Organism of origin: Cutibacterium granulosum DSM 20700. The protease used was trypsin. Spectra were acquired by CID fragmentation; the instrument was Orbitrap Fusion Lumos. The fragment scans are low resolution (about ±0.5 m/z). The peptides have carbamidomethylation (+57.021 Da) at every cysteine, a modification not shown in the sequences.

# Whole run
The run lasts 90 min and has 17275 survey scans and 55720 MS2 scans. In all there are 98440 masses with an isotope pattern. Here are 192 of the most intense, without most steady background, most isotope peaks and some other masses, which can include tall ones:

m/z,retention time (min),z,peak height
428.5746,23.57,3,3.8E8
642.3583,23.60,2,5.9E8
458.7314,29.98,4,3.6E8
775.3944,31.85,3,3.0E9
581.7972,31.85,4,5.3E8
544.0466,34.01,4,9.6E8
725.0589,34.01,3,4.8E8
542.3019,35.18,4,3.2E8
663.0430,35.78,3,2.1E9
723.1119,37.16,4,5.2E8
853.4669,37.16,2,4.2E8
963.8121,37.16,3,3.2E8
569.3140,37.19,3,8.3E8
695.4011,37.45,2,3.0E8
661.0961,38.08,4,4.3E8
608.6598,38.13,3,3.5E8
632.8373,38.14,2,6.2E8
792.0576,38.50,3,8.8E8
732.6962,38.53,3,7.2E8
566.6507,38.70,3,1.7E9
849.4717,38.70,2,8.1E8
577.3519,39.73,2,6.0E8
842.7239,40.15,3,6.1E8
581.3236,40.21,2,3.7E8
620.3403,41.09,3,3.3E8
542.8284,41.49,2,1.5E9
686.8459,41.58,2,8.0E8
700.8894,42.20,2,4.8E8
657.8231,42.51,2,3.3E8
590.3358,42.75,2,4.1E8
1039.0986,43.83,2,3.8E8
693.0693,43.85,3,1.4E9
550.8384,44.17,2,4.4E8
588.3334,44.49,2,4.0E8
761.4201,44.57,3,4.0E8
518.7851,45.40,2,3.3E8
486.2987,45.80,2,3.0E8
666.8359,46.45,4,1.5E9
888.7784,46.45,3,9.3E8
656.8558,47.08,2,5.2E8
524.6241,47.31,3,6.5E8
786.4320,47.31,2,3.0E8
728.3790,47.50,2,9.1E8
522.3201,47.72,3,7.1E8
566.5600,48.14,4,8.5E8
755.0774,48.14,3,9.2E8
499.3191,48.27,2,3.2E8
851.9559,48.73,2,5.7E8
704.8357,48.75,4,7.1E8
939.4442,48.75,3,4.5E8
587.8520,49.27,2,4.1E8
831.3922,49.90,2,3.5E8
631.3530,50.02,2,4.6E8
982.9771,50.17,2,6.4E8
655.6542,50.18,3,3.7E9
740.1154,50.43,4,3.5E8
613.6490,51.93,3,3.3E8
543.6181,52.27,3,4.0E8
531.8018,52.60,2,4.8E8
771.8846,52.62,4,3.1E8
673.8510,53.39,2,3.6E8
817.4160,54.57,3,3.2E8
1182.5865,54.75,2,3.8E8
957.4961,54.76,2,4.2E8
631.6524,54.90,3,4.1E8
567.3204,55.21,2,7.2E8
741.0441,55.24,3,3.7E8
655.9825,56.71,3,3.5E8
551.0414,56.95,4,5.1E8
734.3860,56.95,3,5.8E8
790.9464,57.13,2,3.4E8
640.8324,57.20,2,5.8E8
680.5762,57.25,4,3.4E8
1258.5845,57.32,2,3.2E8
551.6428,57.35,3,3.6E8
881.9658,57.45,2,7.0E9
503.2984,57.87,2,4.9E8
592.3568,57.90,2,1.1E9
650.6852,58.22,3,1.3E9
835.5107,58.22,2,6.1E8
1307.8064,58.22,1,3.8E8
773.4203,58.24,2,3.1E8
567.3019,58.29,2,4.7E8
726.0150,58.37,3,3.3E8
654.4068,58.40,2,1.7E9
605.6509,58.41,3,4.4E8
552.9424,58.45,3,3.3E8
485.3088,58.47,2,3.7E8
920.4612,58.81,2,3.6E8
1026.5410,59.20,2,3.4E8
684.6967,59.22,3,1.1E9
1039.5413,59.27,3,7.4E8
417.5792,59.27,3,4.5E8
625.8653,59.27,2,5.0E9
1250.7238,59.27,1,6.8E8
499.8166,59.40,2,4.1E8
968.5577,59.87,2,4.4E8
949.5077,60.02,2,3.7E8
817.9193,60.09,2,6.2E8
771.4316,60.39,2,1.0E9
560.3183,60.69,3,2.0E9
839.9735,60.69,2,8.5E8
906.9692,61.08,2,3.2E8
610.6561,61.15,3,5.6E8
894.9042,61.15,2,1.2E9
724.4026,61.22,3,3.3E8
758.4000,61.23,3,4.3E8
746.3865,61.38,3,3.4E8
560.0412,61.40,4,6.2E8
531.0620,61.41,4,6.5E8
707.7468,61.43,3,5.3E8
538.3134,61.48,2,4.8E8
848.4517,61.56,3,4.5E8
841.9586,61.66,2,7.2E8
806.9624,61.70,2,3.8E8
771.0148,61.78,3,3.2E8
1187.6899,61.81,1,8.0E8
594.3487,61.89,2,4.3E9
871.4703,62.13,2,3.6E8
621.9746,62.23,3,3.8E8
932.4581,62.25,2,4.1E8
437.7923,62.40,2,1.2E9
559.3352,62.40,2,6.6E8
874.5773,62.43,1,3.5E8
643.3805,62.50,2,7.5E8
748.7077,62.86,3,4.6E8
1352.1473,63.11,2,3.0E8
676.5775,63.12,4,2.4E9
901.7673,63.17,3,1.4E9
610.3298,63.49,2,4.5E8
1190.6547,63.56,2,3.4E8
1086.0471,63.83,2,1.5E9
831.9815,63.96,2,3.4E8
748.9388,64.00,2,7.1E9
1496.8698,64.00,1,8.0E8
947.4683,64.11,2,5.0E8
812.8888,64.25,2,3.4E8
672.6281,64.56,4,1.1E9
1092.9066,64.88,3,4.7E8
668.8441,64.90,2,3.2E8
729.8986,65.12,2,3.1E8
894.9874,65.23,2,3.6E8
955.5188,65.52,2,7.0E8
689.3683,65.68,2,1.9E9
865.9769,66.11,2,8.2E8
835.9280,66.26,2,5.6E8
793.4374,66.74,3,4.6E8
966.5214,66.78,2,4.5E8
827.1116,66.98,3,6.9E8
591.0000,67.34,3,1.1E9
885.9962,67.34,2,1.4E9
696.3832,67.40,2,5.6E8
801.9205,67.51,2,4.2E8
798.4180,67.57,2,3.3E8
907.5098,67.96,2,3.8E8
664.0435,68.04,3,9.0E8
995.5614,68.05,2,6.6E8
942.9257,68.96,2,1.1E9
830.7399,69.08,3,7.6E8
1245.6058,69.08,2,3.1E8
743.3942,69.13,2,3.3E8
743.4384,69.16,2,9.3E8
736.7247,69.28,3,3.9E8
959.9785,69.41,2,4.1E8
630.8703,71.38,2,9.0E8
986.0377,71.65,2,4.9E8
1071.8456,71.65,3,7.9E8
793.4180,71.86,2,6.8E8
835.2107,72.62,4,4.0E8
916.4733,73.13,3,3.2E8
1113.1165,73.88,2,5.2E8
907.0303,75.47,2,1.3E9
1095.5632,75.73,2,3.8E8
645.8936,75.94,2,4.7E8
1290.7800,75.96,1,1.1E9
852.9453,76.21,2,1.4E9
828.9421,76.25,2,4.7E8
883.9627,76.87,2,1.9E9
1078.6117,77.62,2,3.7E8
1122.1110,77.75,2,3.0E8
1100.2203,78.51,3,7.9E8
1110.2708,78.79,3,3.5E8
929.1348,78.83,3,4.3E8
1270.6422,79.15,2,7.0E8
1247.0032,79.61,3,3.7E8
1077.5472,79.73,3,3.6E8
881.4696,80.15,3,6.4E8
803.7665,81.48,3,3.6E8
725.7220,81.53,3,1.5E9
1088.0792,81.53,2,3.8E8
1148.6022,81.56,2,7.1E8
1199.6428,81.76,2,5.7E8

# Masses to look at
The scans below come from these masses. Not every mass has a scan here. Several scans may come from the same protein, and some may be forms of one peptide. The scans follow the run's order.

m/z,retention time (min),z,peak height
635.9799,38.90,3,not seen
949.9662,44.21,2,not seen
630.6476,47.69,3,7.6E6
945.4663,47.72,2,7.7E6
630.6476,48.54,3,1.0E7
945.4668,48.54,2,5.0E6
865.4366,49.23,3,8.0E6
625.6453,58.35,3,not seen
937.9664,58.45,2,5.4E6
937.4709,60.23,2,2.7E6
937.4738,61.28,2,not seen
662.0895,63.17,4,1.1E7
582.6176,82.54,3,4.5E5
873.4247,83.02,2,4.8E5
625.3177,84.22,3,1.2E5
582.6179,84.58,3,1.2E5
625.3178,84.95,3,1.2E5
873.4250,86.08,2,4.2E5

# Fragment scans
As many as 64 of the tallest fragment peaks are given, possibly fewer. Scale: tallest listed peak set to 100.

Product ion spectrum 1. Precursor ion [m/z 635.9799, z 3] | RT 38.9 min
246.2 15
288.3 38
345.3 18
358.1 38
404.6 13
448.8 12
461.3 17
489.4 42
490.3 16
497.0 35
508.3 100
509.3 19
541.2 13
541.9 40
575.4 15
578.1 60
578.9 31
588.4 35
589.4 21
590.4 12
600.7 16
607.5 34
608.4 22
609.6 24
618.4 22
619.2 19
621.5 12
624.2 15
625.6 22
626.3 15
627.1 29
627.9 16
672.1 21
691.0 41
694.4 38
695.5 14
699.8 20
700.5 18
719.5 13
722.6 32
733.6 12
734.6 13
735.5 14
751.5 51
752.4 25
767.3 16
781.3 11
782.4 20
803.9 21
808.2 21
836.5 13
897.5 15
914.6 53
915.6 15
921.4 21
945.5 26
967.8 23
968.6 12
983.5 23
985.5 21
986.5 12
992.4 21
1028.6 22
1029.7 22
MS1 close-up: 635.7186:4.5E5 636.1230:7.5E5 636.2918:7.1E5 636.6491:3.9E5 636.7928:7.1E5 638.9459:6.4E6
Proposed sequence: KDM[+15.9949]AM[+15.9949]QAIAYGSVYVAR
Conf.: 0.99
Could also be: none
From: Pyruvate-flavodoxin oxidoreductase (L860_08700, A0A9X5R0A4)
What each peak is:
246.2	y2 +AR
345.3	y3 +V
508.3	y4 +Y
607.5	y5 +V
694.4	y6 +S
751.5	y7 +G
914.6	y8 +Y
921.4	b8
461.3	b8++
497.0	b9++ +A
691.0	b13-H2O++
509.3	y4 isotope
695.5	y6 isotope
752.4	y7 isotope
915.6	y8 isotope

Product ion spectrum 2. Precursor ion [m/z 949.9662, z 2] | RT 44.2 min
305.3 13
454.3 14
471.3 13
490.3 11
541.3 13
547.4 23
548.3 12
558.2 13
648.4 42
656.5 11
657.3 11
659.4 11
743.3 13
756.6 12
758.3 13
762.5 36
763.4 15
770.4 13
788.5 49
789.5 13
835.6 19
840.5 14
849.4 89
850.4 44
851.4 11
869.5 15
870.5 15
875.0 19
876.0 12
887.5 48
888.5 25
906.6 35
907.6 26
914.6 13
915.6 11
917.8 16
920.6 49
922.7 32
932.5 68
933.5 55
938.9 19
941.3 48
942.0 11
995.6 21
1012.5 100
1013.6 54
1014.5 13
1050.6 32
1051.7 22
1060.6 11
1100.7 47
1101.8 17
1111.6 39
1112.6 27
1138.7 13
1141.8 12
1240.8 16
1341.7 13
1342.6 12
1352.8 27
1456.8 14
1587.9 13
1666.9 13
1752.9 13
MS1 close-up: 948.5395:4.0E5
Proposed sequence: VLVMDTEVYSNTGGQASK
Conf.: 0.99
Could also be: none
From: Pyruvate-flavodoxin oxidoreductase (L860_08700, A0A9X5R0A4)
What each peak is:
305.3	y3 +ASK
490.3	y5 +GQ
547.4	y6 +G
648.4	y7 +T
762.5	y8 +N
849.4	y9 +S
1012.5	y10 +Y
1111.6	y11 +V
1240.8	y12 +E
1341.7	y13 +T
1456.8	y14 +D
1587.9	y15 +M
558.2	b5
659.4	b6 +T
788.5	b7 +E
887.5	b8 +V
1050.6	b9 +Y
1352.8	b12 +SNT
1752.9	b17
995.6	y10-NH3
541.3	b5-NH3
770.4	b7-H2O
869.5	b8-H2O
941.3	precursor-H2O++
763.4	y8 isotope
789.5	b7 isotope
850.4	y9 isotope
888.5	b8 isotope
1013.6	y10 isotope
1051.7	b9 isotope
1112.6	y11 isotope
1342.6	y13 isotope

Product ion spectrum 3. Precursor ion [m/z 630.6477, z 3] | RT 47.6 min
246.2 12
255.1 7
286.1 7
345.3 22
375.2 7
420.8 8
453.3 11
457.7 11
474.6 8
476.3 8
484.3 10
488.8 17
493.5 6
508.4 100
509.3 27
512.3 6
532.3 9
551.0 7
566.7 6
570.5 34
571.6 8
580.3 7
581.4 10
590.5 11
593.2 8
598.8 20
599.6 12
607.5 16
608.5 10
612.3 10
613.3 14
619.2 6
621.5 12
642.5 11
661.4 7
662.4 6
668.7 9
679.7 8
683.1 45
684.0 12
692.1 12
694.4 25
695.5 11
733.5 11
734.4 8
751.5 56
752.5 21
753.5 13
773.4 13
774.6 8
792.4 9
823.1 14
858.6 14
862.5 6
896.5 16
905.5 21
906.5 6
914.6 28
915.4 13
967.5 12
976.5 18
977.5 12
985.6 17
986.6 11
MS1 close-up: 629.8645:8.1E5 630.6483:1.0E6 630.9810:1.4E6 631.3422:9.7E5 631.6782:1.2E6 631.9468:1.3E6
Relative to scan 1, the neutral mass is about 16.00 Da lighter. Recurring here: scan 1's y2, y3, y4, y5, y6, y7 and y8. Moved by the same mass, divided by the ion's charge: that scan's b8 to 905.5, b8++ to 453.3, b9++ to 488.8.
Proposed sequence: KDMAM[+15.9949]QAIAYGSVYVAR
Conf.: 0.65
Could also be: KDM[+15.9949]AMQAIAYGSVYVAR, 0.30
These differ only in where the modification sits.
From: Pyruvate-flavodoxin oxidoreductase (L860_08700, A0A9X5R0A4)
What each peak is (first sequence):
246.2	y2 +AR
345.3	y3 +V
508.4	y4 +Y
607.5	y5 +V
694.4	y6 +S
751.5	y7 +G
914.6	y8 +Y
457.7	y8++
985.6	y9 +A
493.5	y9++
375.2	b3 +KDM
593.2	b5 +AM[+15.9949]
792.4	b7 +QA
905.5	b8 +I
453.3	b8++
976.5	b9 +A
488.8	b9++
570.5	b10++ +Y
598.8	b11++ +G
642.5	b12++ +S
692.1	b13++ +V
773.4	b14++ +Y
823.1	b15++ +V
858.6	b16++ +A
683.1	b13-H2O++
509.3	y4 isotope
695.5	y6 isotope
752.5	y7 isotope
906.5	b8 isotope
915.4	y8 isotope
977.5	b9 isotope
986.6	y9 isotope

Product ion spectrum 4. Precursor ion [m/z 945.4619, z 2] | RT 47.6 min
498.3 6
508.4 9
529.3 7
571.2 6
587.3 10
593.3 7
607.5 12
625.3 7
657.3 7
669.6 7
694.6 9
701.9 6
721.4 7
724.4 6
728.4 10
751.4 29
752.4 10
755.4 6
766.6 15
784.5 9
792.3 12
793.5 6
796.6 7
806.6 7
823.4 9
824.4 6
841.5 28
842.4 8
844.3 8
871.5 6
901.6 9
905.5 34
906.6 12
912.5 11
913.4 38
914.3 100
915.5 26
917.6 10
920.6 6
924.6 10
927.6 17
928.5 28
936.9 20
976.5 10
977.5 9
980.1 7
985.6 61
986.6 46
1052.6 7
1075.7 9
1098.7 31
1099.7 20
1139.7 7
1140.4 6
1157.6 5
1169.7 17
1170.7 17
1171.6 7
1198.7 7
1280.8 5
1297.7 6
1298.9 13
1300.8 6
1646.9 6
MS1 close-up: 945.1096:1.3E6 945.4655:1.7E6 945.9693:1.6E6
Proposed sequence: KDMAM[+15.9949]QAIAYGSVYVAR
Conf.: 0.50
Could also be: KDM[+15.9949]AMQAIAYGSVYVAR, 0.40
These differ only in where the modification sits.
From: Pyruvate-flavodoxin oxidoreductase (L860_08700, A0A9X5R0A4)
What each peak is (first sequence):
508.4	y4
607.5	y5 +V
694.6	y6 +S
751.4	y7 +G
985.6	y9 +AY
1098.7	y10 +I
1169.7	y11 +A
1297.7	y12 +Q
1646.9	y15 +MAM[+15.9949]
593.3	b5
721.4	b6 +Q
792.3	b7 +A
905.5	b8 +I
976.5	b9 +A
1139.7	b10 +Y
1280.8	y12-NH3
752.4	y7 isotope
793.5	b7 isotope
906.6	b8 isotope
986.6	y9 isotope
1099.7	y10 isotope

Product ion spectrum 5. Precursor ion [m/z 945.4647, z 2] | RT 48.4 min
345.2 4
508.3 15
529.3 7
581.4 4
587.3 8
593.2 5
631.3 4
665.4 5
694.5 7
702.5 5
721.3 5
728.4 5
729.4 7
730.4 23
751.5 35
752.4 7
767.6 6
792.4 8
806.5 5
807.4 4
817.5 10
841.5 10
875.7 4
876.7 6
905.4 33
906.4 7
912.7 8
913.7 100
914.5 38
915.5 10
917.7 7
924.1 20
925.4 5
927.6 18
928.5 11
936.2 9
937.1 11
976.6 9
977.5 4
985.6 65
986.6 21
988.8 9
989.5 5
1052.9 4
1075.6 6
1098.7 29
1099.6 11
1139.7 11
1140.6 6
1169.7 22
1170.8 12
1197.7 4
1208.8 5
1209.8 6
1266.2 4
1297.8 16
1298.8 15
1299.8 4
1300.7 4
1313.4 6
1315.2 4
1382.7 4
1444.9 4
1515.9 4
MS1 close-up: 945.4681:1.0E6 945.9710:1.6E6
Compared with scan 1, the neutral mass is about 16.00 Da lighter. Recurring here: scan 1's y3, y4, y6, y7 and y8. Shifted by that mass: that scan's b8 to 905.4.
Proposed sequence: KDMAM[+15.9949]QAIAYGSVYVAR
Conf.: 0.80
Could also be: KDM[+15.9949]AMQAIAYGSVYVAR, 0.15
These differ only in where the modification sits.
From: Pyruvate-flavodoxin oxidoreductase (L860_08700, A0A9X5R0A4)
What each peak is (first sequence):
345.2	y3 +VAR
508.3	y4 +Y
694.5	y6 +SV
751.5	y7 +G
914.5	y8 +Y
985.6	y9 +A
1098.7	y10 +I
1169.7	y11 +A
1297.8	y12 +Q
1444.9	y13 +M[+15.9949]
1515.9	y14 +A
593.2	b5
721.3	b6 +Q
792.4	b7 +A
905.4	b8 +I
976.6	b9 +A
1139.7	b10 +Y
1382.7	b13 +GSV
752.4	y7 isotope
906.4	b8 isotope
915.5	y8 isotope
977.5	b9 isotope
986.6	y9 isotope
1099.6	y10 isotope
1140.6	b10 isotope
1170.8	y11 isotope
1298.8	y12 isotope

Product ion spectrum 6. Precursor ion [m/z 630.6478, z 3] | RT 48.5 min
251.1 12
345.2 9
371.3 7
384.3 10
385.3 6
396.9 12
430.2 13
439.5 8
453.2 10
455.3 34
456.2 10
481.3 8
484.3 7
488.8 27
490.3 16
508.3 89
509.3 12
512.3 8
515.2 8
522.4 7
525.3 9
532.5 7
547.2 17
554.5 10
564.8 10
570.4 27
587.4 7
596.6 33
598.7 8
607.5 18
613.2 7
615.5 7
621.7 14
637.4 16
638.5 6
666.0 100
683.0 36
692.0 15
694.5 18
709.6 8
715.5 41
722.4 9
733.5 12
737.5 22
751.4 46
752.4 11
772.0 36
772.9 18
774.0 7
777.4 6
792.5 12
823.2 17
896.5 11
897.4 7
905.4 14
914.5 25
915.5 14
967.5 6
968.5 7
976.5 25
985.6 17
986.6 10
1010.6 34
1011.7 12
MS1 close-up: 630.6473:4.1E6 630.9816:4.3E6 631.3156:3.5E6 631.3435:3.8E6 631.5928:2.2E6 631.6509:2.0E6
Against scan 1, the neutral mass is about 16.00 Da lighter. Shared peaks include that scan's y3, y4, y5, y6, y7 and y8. Moved by the same mass, divided by the ion's charge: scan 1's b8 to 905.4, b8++ to 453.2, b9++ to 488.8.
Proposed sequence: KDMAM[+15.9949]QAIAYGSVYVAR
Conf.: 0.60
Could also be: KDM[+15.9949]AMQAIAYGSVYVAR, 0.35
These differ only in where the modification sits.
From: Pyruvate-flavodoxin oxidoreductase (L860_08700, A0A9X5R0A4)
What each peak is (first sequence):
345.2	y3 +VAR
508.3	y4 +Y
607.5	y5 +V
694.5	y6 +S
751.4	y7 +G
914.5	y8 +Y
985.6	y9 +A
792.5	b7
396.9	b7++
905.4	b8 +I
453.2	b8++
976.5	b9 +A
488.8	b9++
570.4	b10++ +Y
598.7	b11++ +G
692.0	b13++ +SV
823.2	b15++ +YV
490.3	y4-H2O
967.5	y9-H2O
968.5	y9-NH3
484.3	y9-H2O++
683.0	b13-H2O++
509.3	y4 isotope
752.4	y7 isotope
915.5	y8 isotope
986.6	y9 isotope

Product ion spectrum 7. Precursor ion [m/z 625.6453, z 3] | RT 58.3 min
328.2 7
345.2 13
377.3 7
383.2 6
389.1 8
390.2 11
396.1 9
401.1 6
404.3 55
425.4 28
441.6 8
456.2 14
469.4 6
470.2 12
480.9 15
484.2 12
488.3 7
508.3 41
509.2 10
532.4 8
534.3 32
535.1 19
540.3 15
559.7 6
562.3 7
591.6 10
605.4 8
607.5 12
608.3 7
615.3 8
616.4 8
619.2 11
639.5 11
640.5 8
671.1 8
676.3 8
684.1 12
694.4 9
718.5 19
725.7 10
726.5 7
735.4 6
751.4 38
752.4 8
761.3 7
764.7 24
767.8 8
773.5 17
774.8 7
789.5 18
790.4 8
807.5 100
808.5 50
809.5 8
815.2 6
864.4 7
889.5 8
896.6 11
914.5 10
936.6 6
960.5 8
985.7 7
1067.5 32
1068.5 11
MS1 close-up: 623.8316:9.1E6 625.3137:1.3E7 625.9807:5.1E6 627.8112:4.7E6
Proposed sequence: KDMAMQAIAYGSVYVAR via the M+1 peak
Conf.: 0.70
Could also be: KDMAMQ[+0.9840]AIAYGSVYVAR, 0.15
The 1 Da shift has two readings: isotope or deamidation.
From: Pyruvate-flavodoxin oxidoreductase (L860_08700, A0A9X5R0A4)
What each peak is (first sequence):
345.2	y3 +VAR
508.3	y4 +Y
607.5	y5 +V
694.4	y6 +S
751.4	y7 +G
914.5	y8 +Y
889.5	b8
960.5	b9 +A
480.9	b9++
562.3	b10++ +Y
684.1	b13++ +GSV
328.2	y3-NH3
509.2	y4 isotope
752.4	y7 isotope

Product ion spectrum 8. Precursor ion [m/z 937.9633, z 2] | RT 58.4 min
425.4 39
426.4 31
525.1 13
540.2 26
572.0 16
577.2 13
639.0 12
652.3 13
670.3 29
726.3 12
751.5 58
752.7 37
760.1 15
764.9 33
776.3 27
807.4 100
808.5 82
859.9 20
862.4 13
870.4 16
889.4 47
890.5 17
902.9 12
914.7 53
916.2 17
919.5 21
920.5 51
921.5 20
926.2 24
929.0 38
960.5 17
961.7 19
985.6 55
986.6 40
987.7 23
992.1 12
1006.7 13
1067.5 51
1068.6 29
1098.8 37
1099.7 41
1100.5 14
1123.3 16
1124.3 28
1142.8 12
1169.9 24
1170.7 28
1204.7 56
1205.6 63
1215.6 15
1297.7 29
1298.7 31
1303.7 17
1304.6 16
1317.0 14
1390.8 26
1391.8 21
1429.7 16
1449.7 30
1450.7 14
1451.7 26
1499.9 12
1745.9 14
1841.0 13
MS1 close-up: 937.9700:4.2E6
Proposed sequence: KDMAMQAIAYGSVYVAR via the M+1 peak
Conf.: 0.80
Could also be: KDMAMQ[+0.9840]AIAYGSVYVAR, 0.05
The 1 Da shift has two readings: isotope or deamidation.
From: Pyruvate-flavodoxin oxidoreductase (L860_08700, A0A9X5R0A4)
What each peak is (first sequence):
751.5	y7
914.7	y8 +Y
985.6	y9 +A
1098.8	y10 +I
1297.7	y12 +QA
1499.9	y14 +AM
1745.9	y16 +DM
577.2	b5
776.3	b7 +QA
889.4	b8 +I
960.5	b9 +A
929.0	precursor-H2O++
890.5	b8 isotope
986.6	y9 isotope

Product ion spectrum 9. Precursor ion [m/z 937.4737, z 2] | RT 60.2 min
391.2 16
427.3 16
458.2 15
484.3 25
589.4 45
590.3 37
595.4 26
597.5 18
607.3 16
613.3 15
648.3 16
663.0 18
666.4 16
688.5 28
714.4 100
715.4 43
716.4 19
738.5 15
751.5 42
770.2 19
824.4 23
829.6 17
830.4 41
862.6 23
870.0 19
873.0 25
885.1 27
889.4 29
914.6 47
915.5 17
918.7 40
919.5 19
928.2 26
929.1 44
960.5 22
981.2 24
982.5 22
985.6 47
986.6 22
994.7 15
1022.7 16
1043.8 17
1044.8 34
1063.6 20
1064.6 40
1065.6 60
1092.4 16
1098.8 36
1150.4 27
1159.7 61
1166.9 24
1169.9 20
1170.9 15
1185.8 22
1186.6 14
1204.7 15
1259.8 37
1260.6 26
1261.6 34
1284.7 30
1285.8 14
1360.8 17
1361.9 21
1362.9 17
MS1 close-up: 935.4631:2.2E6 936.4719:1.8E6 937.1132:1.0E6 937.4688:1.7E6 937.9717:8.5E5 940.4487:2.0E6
Compared with scan 1, this peptide measures about 31.99 Da lighter. The peaks in common include that scan's y5, y7 and y8. Shifted by that mass: scan 1's b8 to 889.4.
Proposed sequence: KDMAMQAIAYGSVYVAR
Conf.: 0.99
Could also be: none
From: Pyruvate-flavodoxin oxidoreductase (L860_08700, A0A9X5R0A4)
What each peak is:
607.3	y5
751.5	y7 +GS
914.6	y8 +Y
985.6	y9 +A
1098.8	y10 +I
889.4	b8
960.5	b9 +A
589.4	y5-H2O
915.5	y8 isotope
986.6	y9 isotope

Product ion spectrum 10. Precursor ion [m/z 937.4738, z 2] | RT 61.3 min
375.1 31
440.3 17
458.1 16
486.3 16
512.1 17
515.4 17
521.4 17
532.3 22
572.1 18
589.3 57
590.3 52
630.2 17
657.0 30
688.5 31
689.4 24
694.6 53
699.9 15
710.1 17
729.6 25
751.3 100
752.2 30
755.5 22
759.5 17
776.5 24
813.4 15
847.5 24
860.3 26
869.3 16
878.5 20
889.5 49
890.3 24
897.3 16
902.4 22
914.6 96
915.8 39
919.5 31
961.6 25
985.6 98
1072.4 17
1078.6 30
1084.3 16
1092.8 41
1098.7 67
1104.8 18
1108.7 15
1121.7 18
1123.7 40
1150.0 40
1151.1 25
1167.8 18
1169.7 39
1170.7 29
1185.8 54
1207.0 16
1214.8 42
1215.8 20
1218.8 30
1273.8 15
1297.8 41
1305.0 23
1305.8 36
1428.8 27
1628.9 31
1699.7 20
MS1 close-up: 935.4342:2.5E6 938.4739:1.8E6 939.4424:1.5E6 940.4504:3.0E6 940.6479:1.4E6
The same precursor as scan 9. The peaks in common include scan 9's b8, y7, y8, y9 and y10.
Proposed sequence: KDMAMQAIAYGSVYVAR
Conf.: 0.99
Could also be: none
From: Pyruvate-flavodoxin oxidoreductase (L860_08700, A0A9X5R0A4)
What each peak is:
694.6	y6
751.3	y7 +G
914.6	y8 +Y
458.1	y8++
985.6	y9 +A
1098.7	y10 +I
1169.7	y11 +A
1297.8	y12 +Q
1428.8	y13 +M
375.1	b3 +KDM
776.5	b7
889.5	b8 +I
1123.7	b10 +AY
1628.9	b15
688.5	b6-NH3
759.5	b7-NH3
752.2	y7 isotope
890.3	b8 isotope
915.8	y8 isotope
1170.7	y11 isotope

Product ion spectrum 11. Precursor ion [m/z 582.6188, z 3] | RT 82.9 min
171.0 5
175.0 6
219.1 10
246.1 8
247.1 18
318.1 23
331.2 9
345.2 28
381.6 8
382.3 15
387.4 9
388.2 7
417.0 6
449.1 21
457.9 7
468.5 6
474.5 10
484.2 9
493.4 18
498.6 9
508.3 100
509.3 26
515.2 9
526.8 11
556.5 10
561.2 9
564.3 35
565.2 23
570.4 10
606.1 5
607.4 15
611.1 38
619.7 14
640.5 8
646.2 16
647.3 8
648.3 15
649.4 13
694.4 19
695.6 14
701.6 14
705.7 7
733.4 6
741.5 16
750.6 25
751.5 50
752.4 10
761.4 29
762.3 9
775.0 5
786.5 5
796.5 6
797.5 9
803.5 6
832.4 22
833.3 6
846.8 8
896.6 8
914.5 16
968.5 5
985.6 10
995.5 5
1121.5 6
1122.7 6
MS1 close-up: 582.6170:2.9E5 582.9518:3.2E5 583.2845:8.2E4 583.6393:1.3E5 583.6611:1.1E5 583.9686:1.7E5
Against scan 9, the neutral mass is about 128.10 Da lighter. Recurring here: scan 9's y5, y7, y8 and y9. Shifted by that mass: scan 9's b8 to 761.4 (b7 here), b9 to 832.4 (b8 here).
Proposed sequence: DMAMQAIAYGSVYVAR
Conf.: 0.99
Could also be: none
From: Pyruvate-flavodoxin oxidoreductase (L860_08700, A0A9X5R0A4)
What each peak is:
175.0	y1 +R
246.1	y2 +A
345.2	y3 +V
508.3	y4 +Y
607.4	y5 +V
694.4	y6 +S
751.5	y7 +G
914.5	y8 +Y
457.9	y8++
985.6	y9 +A
493.4	y9++
750.6	y14++
247.1	b2 +DM
318.1	b3 +A
449.1	b4 +M
648.3	b6 +QA
761.4	b7 +I
832.4	b8 +A
995.5	b9 +Y
498.6	b9++
526.8	b10++ +G
570.4	b11++ +S
619.7	b12++ +V
701.6	b13++ +Y
786.5	b15++ +VA
896.6	y8-H2O
968.5	y9-NH3
640.5	y12-H2O++
1121.5	b11-H2O
561.2	b11-H2O++
611.1	b12-H2O++
219.1	a2
509.3	y4 isotope
752.4	y7 isotope
762.3	b7 isotope
833.3	b8 isotope
1122.7	b11-H2O isotope

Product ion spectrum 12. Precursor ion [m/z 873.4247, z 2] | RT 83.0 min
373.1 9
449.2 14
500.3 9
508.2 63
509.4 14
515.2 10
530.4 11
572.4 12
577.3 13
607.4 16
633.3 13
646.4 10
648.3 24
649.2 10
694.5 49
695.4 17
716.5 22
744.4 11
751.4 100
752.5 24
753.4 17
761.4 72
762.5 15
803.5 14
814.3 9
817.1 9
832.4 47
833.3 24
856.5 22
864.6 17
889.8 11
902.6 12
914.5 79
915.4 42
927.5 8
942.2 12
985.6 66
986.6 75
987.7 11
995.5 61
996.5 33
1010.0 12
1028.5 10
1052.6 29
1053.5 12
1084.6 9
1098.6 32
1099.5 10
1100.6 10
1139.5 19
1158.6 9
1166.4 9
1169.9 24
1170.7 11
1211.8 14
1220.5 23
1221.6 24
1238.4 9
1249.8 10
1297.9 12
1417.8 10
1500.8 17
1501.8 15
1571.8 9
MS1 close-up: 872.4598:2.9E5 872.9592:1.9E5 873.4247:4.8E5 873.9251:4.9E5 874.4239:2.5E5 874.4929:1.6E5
Same neutral mass as scan 11, in a different charge state and at about the same time. Recurring here: that scan's b8, b9, y4, y5, y6, y7, y8 and y9.
Proposed sequence: DMAMQAIAYGSVYVAR
Conf.: 0.99
Could also be: none
From: Pyruvate-flavodoxin oxidoreductase (L860_08700, A0A9X5R0A4)
What each peak is:
508.2	y4
607.4	y5 +V
694.5	y6 +S
751.4	y7 +G
914.5	y8 +Y
985.6	y9 +A
1098.6	y10 +I
1297.9	y12 +QA
449.2	b4
577.3	b5 +Q
648.3	b6 +A
761.4	b7 +I
832.4	b8 +A
995.5	b9 +Y
1052.6	b10 +G
1139.5	b11 +S
1500.8	b14 +VYV
1571.8	b15 +A
744.4	b7-NH3
814.3	b8-H2O
1220.5	b12-H2O
1221.6	b12-NH3
864.6	precursor-H2O++
509.4	y4 isotope
649.2	b6 isotope
695.4	y6 isotope
752.5	y7 isotope
762.5	b7 isotope
833.3	b8 isotope
915.4	y8 isotope
996.5	b9 isotope
1053.5	b10 isotope
1099.5	y10 isotope
1501.8	b14 isotope

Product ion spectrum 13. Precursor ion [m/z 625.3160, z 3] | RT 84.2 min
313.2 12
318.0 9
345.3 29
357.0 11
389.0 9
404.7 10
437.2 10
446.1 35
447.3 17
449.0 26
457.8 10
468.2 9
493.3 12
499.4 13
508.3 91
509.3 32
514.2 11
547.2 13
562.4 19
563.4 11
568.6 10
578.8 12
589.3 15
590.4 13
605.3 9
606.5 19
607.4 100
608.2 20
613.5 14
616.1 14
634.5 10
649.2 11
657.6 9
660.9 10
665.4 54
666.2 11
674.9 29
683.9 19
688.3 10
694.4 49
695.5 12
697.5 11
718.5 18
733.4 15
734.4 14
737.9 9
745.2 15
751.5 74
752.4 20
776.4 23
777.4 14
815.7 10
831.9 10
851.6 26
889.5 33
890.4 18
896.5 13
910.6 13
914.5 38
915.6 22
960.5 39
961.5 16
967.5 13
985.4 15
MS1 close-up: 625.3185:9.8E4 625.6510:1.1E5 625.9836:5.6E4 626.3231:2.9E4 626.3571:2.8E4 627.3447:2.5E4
The same neutral mass as scan 9, in a different charge state, but 24 min later. The peaks in common include that scan's b8, b9, y5, y7 and y8.
Proposed sequence: KDMAMQAIAYGSVYVAR
Conf.: 0.99
Could also be: none
From: Pyruvate-flavodoxin oxidoreductase (L860_08700, A0A9X5R0A4)
What each peak is:
345.3	y3 +VAR
508.3	y4 +Y
607.4	y5 +V
694.4	y6 +S
751.5	y7 +G
914.5	y8 +Y
457.8	y8++
493.3	y9++ +A
446.1	b4
776.4	b7 +MQA
889.5	b8 +I
960.5	b9 +A
562.4	b10++ +Y
634.5	b12++ +GS
683.9	b13++ +V
733.4	y7-H2O
688.3	b6-NH3
509.3	y4 isotope
608.2	y5 isotope
695.5	y6 isotope
752.4	y7 isotope
777.4	b7 isotope
890.4	b8 isotope
915.6	y8 isotope
961.5	b9 isotope

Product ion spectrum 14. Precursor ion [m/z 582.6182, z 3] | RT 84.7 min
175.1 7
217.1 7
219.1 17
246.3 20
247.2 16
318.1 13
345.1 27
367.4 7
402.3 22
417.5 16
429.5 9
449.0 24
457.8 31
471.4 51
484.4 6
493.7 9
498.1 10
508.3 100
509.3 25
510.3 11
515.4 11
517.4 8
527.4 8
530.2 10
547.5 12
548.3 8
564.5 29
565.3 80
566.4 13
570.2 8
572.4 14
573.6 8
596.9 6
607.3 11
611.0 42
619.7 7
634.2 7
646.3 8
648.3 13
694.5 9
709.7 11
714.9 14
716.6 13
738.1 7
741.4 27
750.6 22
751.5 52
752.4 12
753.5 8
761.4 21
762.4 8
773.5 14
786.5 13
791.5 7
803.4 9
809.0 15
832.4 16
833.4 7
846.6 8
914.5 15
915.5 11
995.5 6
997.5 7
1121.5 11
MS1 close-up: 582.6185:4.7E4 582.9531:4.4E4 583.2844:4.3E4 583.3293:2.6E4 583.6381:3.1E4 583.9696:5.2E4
The same precursor as scan 11, but 2 min later. The peaks in common include that scan's y4, y5, y6, y7, y8, y8++, y9++ and y14++.
Proposed sequence: DMAMQAIAYGSVYVAR
Conf.: 0.99
Could also be: none
From: Pyruvate-flavodoxin oxidoreductase (L860_08700, A0A9X5R0A4)
What each peak is:
175.1	y1 +R
246.3	y2 +A
345.1	y3 +V
508.3	y4 +Y
607.3	y5 +V
694.5	y6 +S
751.5	y7 +G
914.5	y8 +Y
457.8	y8++
493.7	y9++ +A
714.9	y13++
750.6	y14++ +A
318.1	b3 +DMA
648.3	b6 +MQA
761.4	b7 +I
832.4	b8 +A
995.5	b9 +Y
498.1	b9++
570.2	b11++ +GS
619.7	b12++ +V
786.5	b15++ +YVA
484.4	y9-H2O++
1121.5	b11-H2O
611.0	b12-H2O++
219.1	a2
449.0	b4 or y8-H2O++
509.3	y4 isotope
752.4	y7 isotope
762.4	b7 isotope
833.4	b8 isotope

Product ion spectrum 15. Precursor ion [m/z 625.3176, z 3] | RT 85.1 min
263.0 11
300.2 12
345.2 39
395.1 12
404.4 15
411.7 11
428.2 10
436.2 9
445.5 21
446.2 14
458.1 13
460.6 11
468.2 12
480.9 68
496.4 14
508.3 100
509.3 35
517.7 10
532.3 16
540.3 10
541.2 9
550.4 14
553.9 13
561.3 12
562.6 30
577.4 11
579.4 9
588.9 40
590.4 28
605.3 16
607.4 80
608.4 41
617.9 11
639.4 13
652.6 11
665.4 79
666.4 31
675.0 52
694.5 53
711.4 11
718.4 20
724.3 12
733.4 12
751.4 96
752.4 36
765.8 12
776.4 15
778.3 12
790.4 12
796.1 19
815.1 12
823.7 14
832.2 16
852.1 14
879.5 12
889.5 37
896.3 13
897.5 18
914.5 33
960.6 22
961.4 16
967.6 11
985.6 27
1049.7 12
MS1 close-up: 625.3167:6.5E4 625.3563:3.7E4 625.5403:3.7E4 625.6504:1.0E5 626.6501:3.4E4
The same neutral mass as scan 9, at another charge, but 25 min later. Recurring here: that scan's b8, b9, y5, y7, y8 and y9.
Proposed sequence: KDMAMQAIAYGSVYVAR
Conf.: 0.99
Could also be: none
From: Pyruvate-flavodoxin oxidoreductase (L860_08700, A0A9X5R0A4)
What each peak is:
345.2	y3 +VAR
508.3	y4 +Y
607.4	y5 +V
694.5	y6 +S
751.4	y7 +G
914.5	y8 +Y
458.1	y8++
985.6	y9 +A
776.4	b7
889.5	b8 +I
445.5	b8++
960.6	b9 +A
480.9	b9++
562.6	b10++ +Y
815.1	b15++
733.4	y7-H2O
897.5	y8-NH3
675.0	b13-H2O++
509.3	y4 isotope
608.4	y5 isotope
752.4	y7 isotope
961.4	b9 isotope

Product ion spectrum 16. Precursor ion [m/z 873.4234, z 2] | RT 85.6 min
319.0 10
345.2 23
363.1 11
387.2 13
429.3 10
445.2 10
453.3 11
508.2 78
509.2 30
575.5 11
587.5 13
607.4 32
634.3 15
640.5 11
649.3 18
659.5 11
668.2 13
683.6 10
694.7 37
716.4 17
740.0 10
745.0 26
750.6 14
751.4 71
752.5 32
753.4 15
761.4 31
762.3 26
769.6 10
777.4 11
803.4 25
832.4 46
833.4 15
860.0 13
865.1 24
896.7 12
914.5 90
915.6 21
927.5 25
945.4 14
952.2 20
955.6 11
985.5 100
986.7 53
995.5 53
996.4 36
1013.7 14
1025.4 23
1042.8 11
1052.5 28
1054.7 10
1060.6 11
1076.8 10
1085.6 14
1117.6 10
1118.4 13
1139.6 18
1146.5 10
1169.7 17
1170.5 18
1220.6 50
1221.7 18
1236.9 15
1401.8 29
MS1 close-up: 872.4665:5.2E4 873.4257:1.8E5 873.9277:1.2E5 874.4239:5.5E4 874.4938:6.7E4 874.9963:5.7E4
Same neutral mass as scan 14, in a different charge state. Shared peaks include scan 14's b8, b9, y3, y4, y5, y7, y8 and y14++.
Proposed sequence: DMAMQAIAYGSVYVAR
Conf.: 0.99
Could also be: none
From: Pyruvate-flavodoxin oxidoreductase (L860_08700, A0A9X5R0A4)
What each peak is:
345.2	y3 +VAR
508.2	y4 +Y
607.4	y5 +V
751.4	y7 +GS
914.5	y8 +Y
985.5	y9 +A
1169.7	y11 +AI
750.6	y14++ +AMQ
761.4	b7
832.4	b8 +A
995.5	b9 +Y
1052.5	b10 +G
1139.6	b11 +S
1401.8	b13 +VY
1220.6	b12-H2O
509.2	y4 isotope
752.5	y7 isotope
833.4	b8 isotope
915.6	y8 isotope
986.7	y9 isotope
996.4	b9 isotope
1221.7	b12-H2O isotope

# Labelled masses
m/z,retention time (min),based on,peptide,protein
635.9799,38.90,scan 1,KDM[+15.9949]AM[+15.9949]QAIAYGSVYVAR,Pyruvate-flavodoxin oxidoreductase (A0A9X5R0A4)
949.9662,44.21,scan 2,VLVMDTEVYSNTGGQASK,Pyruvate-flavodoxin oxidoreductase (A0A9X5R0A4)
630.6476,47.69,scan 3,KDMAM[+15.9949]QAIAYGSVYVAR (site uncertain),Pyruvate-flavodoxin oxidoreductase (A0A9X5R0A4)
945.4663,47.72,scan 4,KDMAM[+15.9949]QAIAYGSVYVAR (site uncertain),Pyruvate-flavodoxin oxidoreductase (A0A9X5R0A4)
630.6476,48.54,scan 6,KDMAM[+15.9949]QAIAYGSVYVAR (site uncertain),Pyruvate-flavodoxin oxidoreductase (A0A9X5R0A4)
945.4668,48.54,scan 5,KDMAM[+15.9949]QAIAYGSVYVAR (site uncertain),Pyruvate-flavodoxin oxidoreductase (A0A9X5R0A4)
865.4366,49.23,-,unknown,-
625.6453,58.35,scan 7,KDMAMQAIAYGSVYVAR via the M+1 peak (uncertain),Pyruvate-flavodoxin oxidoreductase (A0A9X5R0A4)
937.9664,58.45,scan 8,KDMAMQAIAYGSVYVAR via the M+1 peak (uncertain),Pyruvate-flavodoxin oxidoreductase (A0A9X5R0A4)
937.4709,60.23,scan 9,KDMAMQAIAYGSVYVAR,Pyruvate-flavodoxin oxidoreductase (A0A9X5R0A4)
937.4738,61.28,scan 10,KDMAMQAIAYGSVYVAR,Pyruvate-flavodoxin oxidoreductase (A0A9X5R0A4)
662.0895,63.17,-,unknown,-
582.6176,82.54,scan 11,DMAMQAIAYGSVYVAR,Pyruvate-flavodoxin oxidoreductase (A0A9X5R0A4)
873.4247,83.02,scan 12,DMAMQAIAYGSVYVAR,Pyruvate-flavodoxin oxidoreductase (A0A9X5R0A4)
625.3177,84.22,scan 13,KDMAMQAIAYGSVYVAR,Pyruvate-flavodoxin oxidoreductase (A0A9X5R0A4)
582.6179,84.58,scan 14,DMAMQAIAYGSVYVAR,Pyruvate-flavodoxin oxidoreductase (A0A9X5R0A4)
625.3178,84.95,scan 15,KDMAMQAIAYGSVYVAR,Pyruvate-flavodoxin oxidoreductase (A0A9X5R0A4)
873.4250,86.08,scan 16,DMAMQAIAYGSVYVAR,Pyruvate-flavodoxin oxidoreductase (A0A9X5R0A4)

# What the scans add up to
- Scans 1, 2, 3, 4, 5, 6, 7, 8, 9, 10, 11, 12, 13, 14, 15 and 16: 3 peptides of Pyruvate-flavodoxin oxidoreductase (L860_08700, A0A9X5R0A4). These scans cover residues 997-1014 and 1034-1050 of its 1199 residues.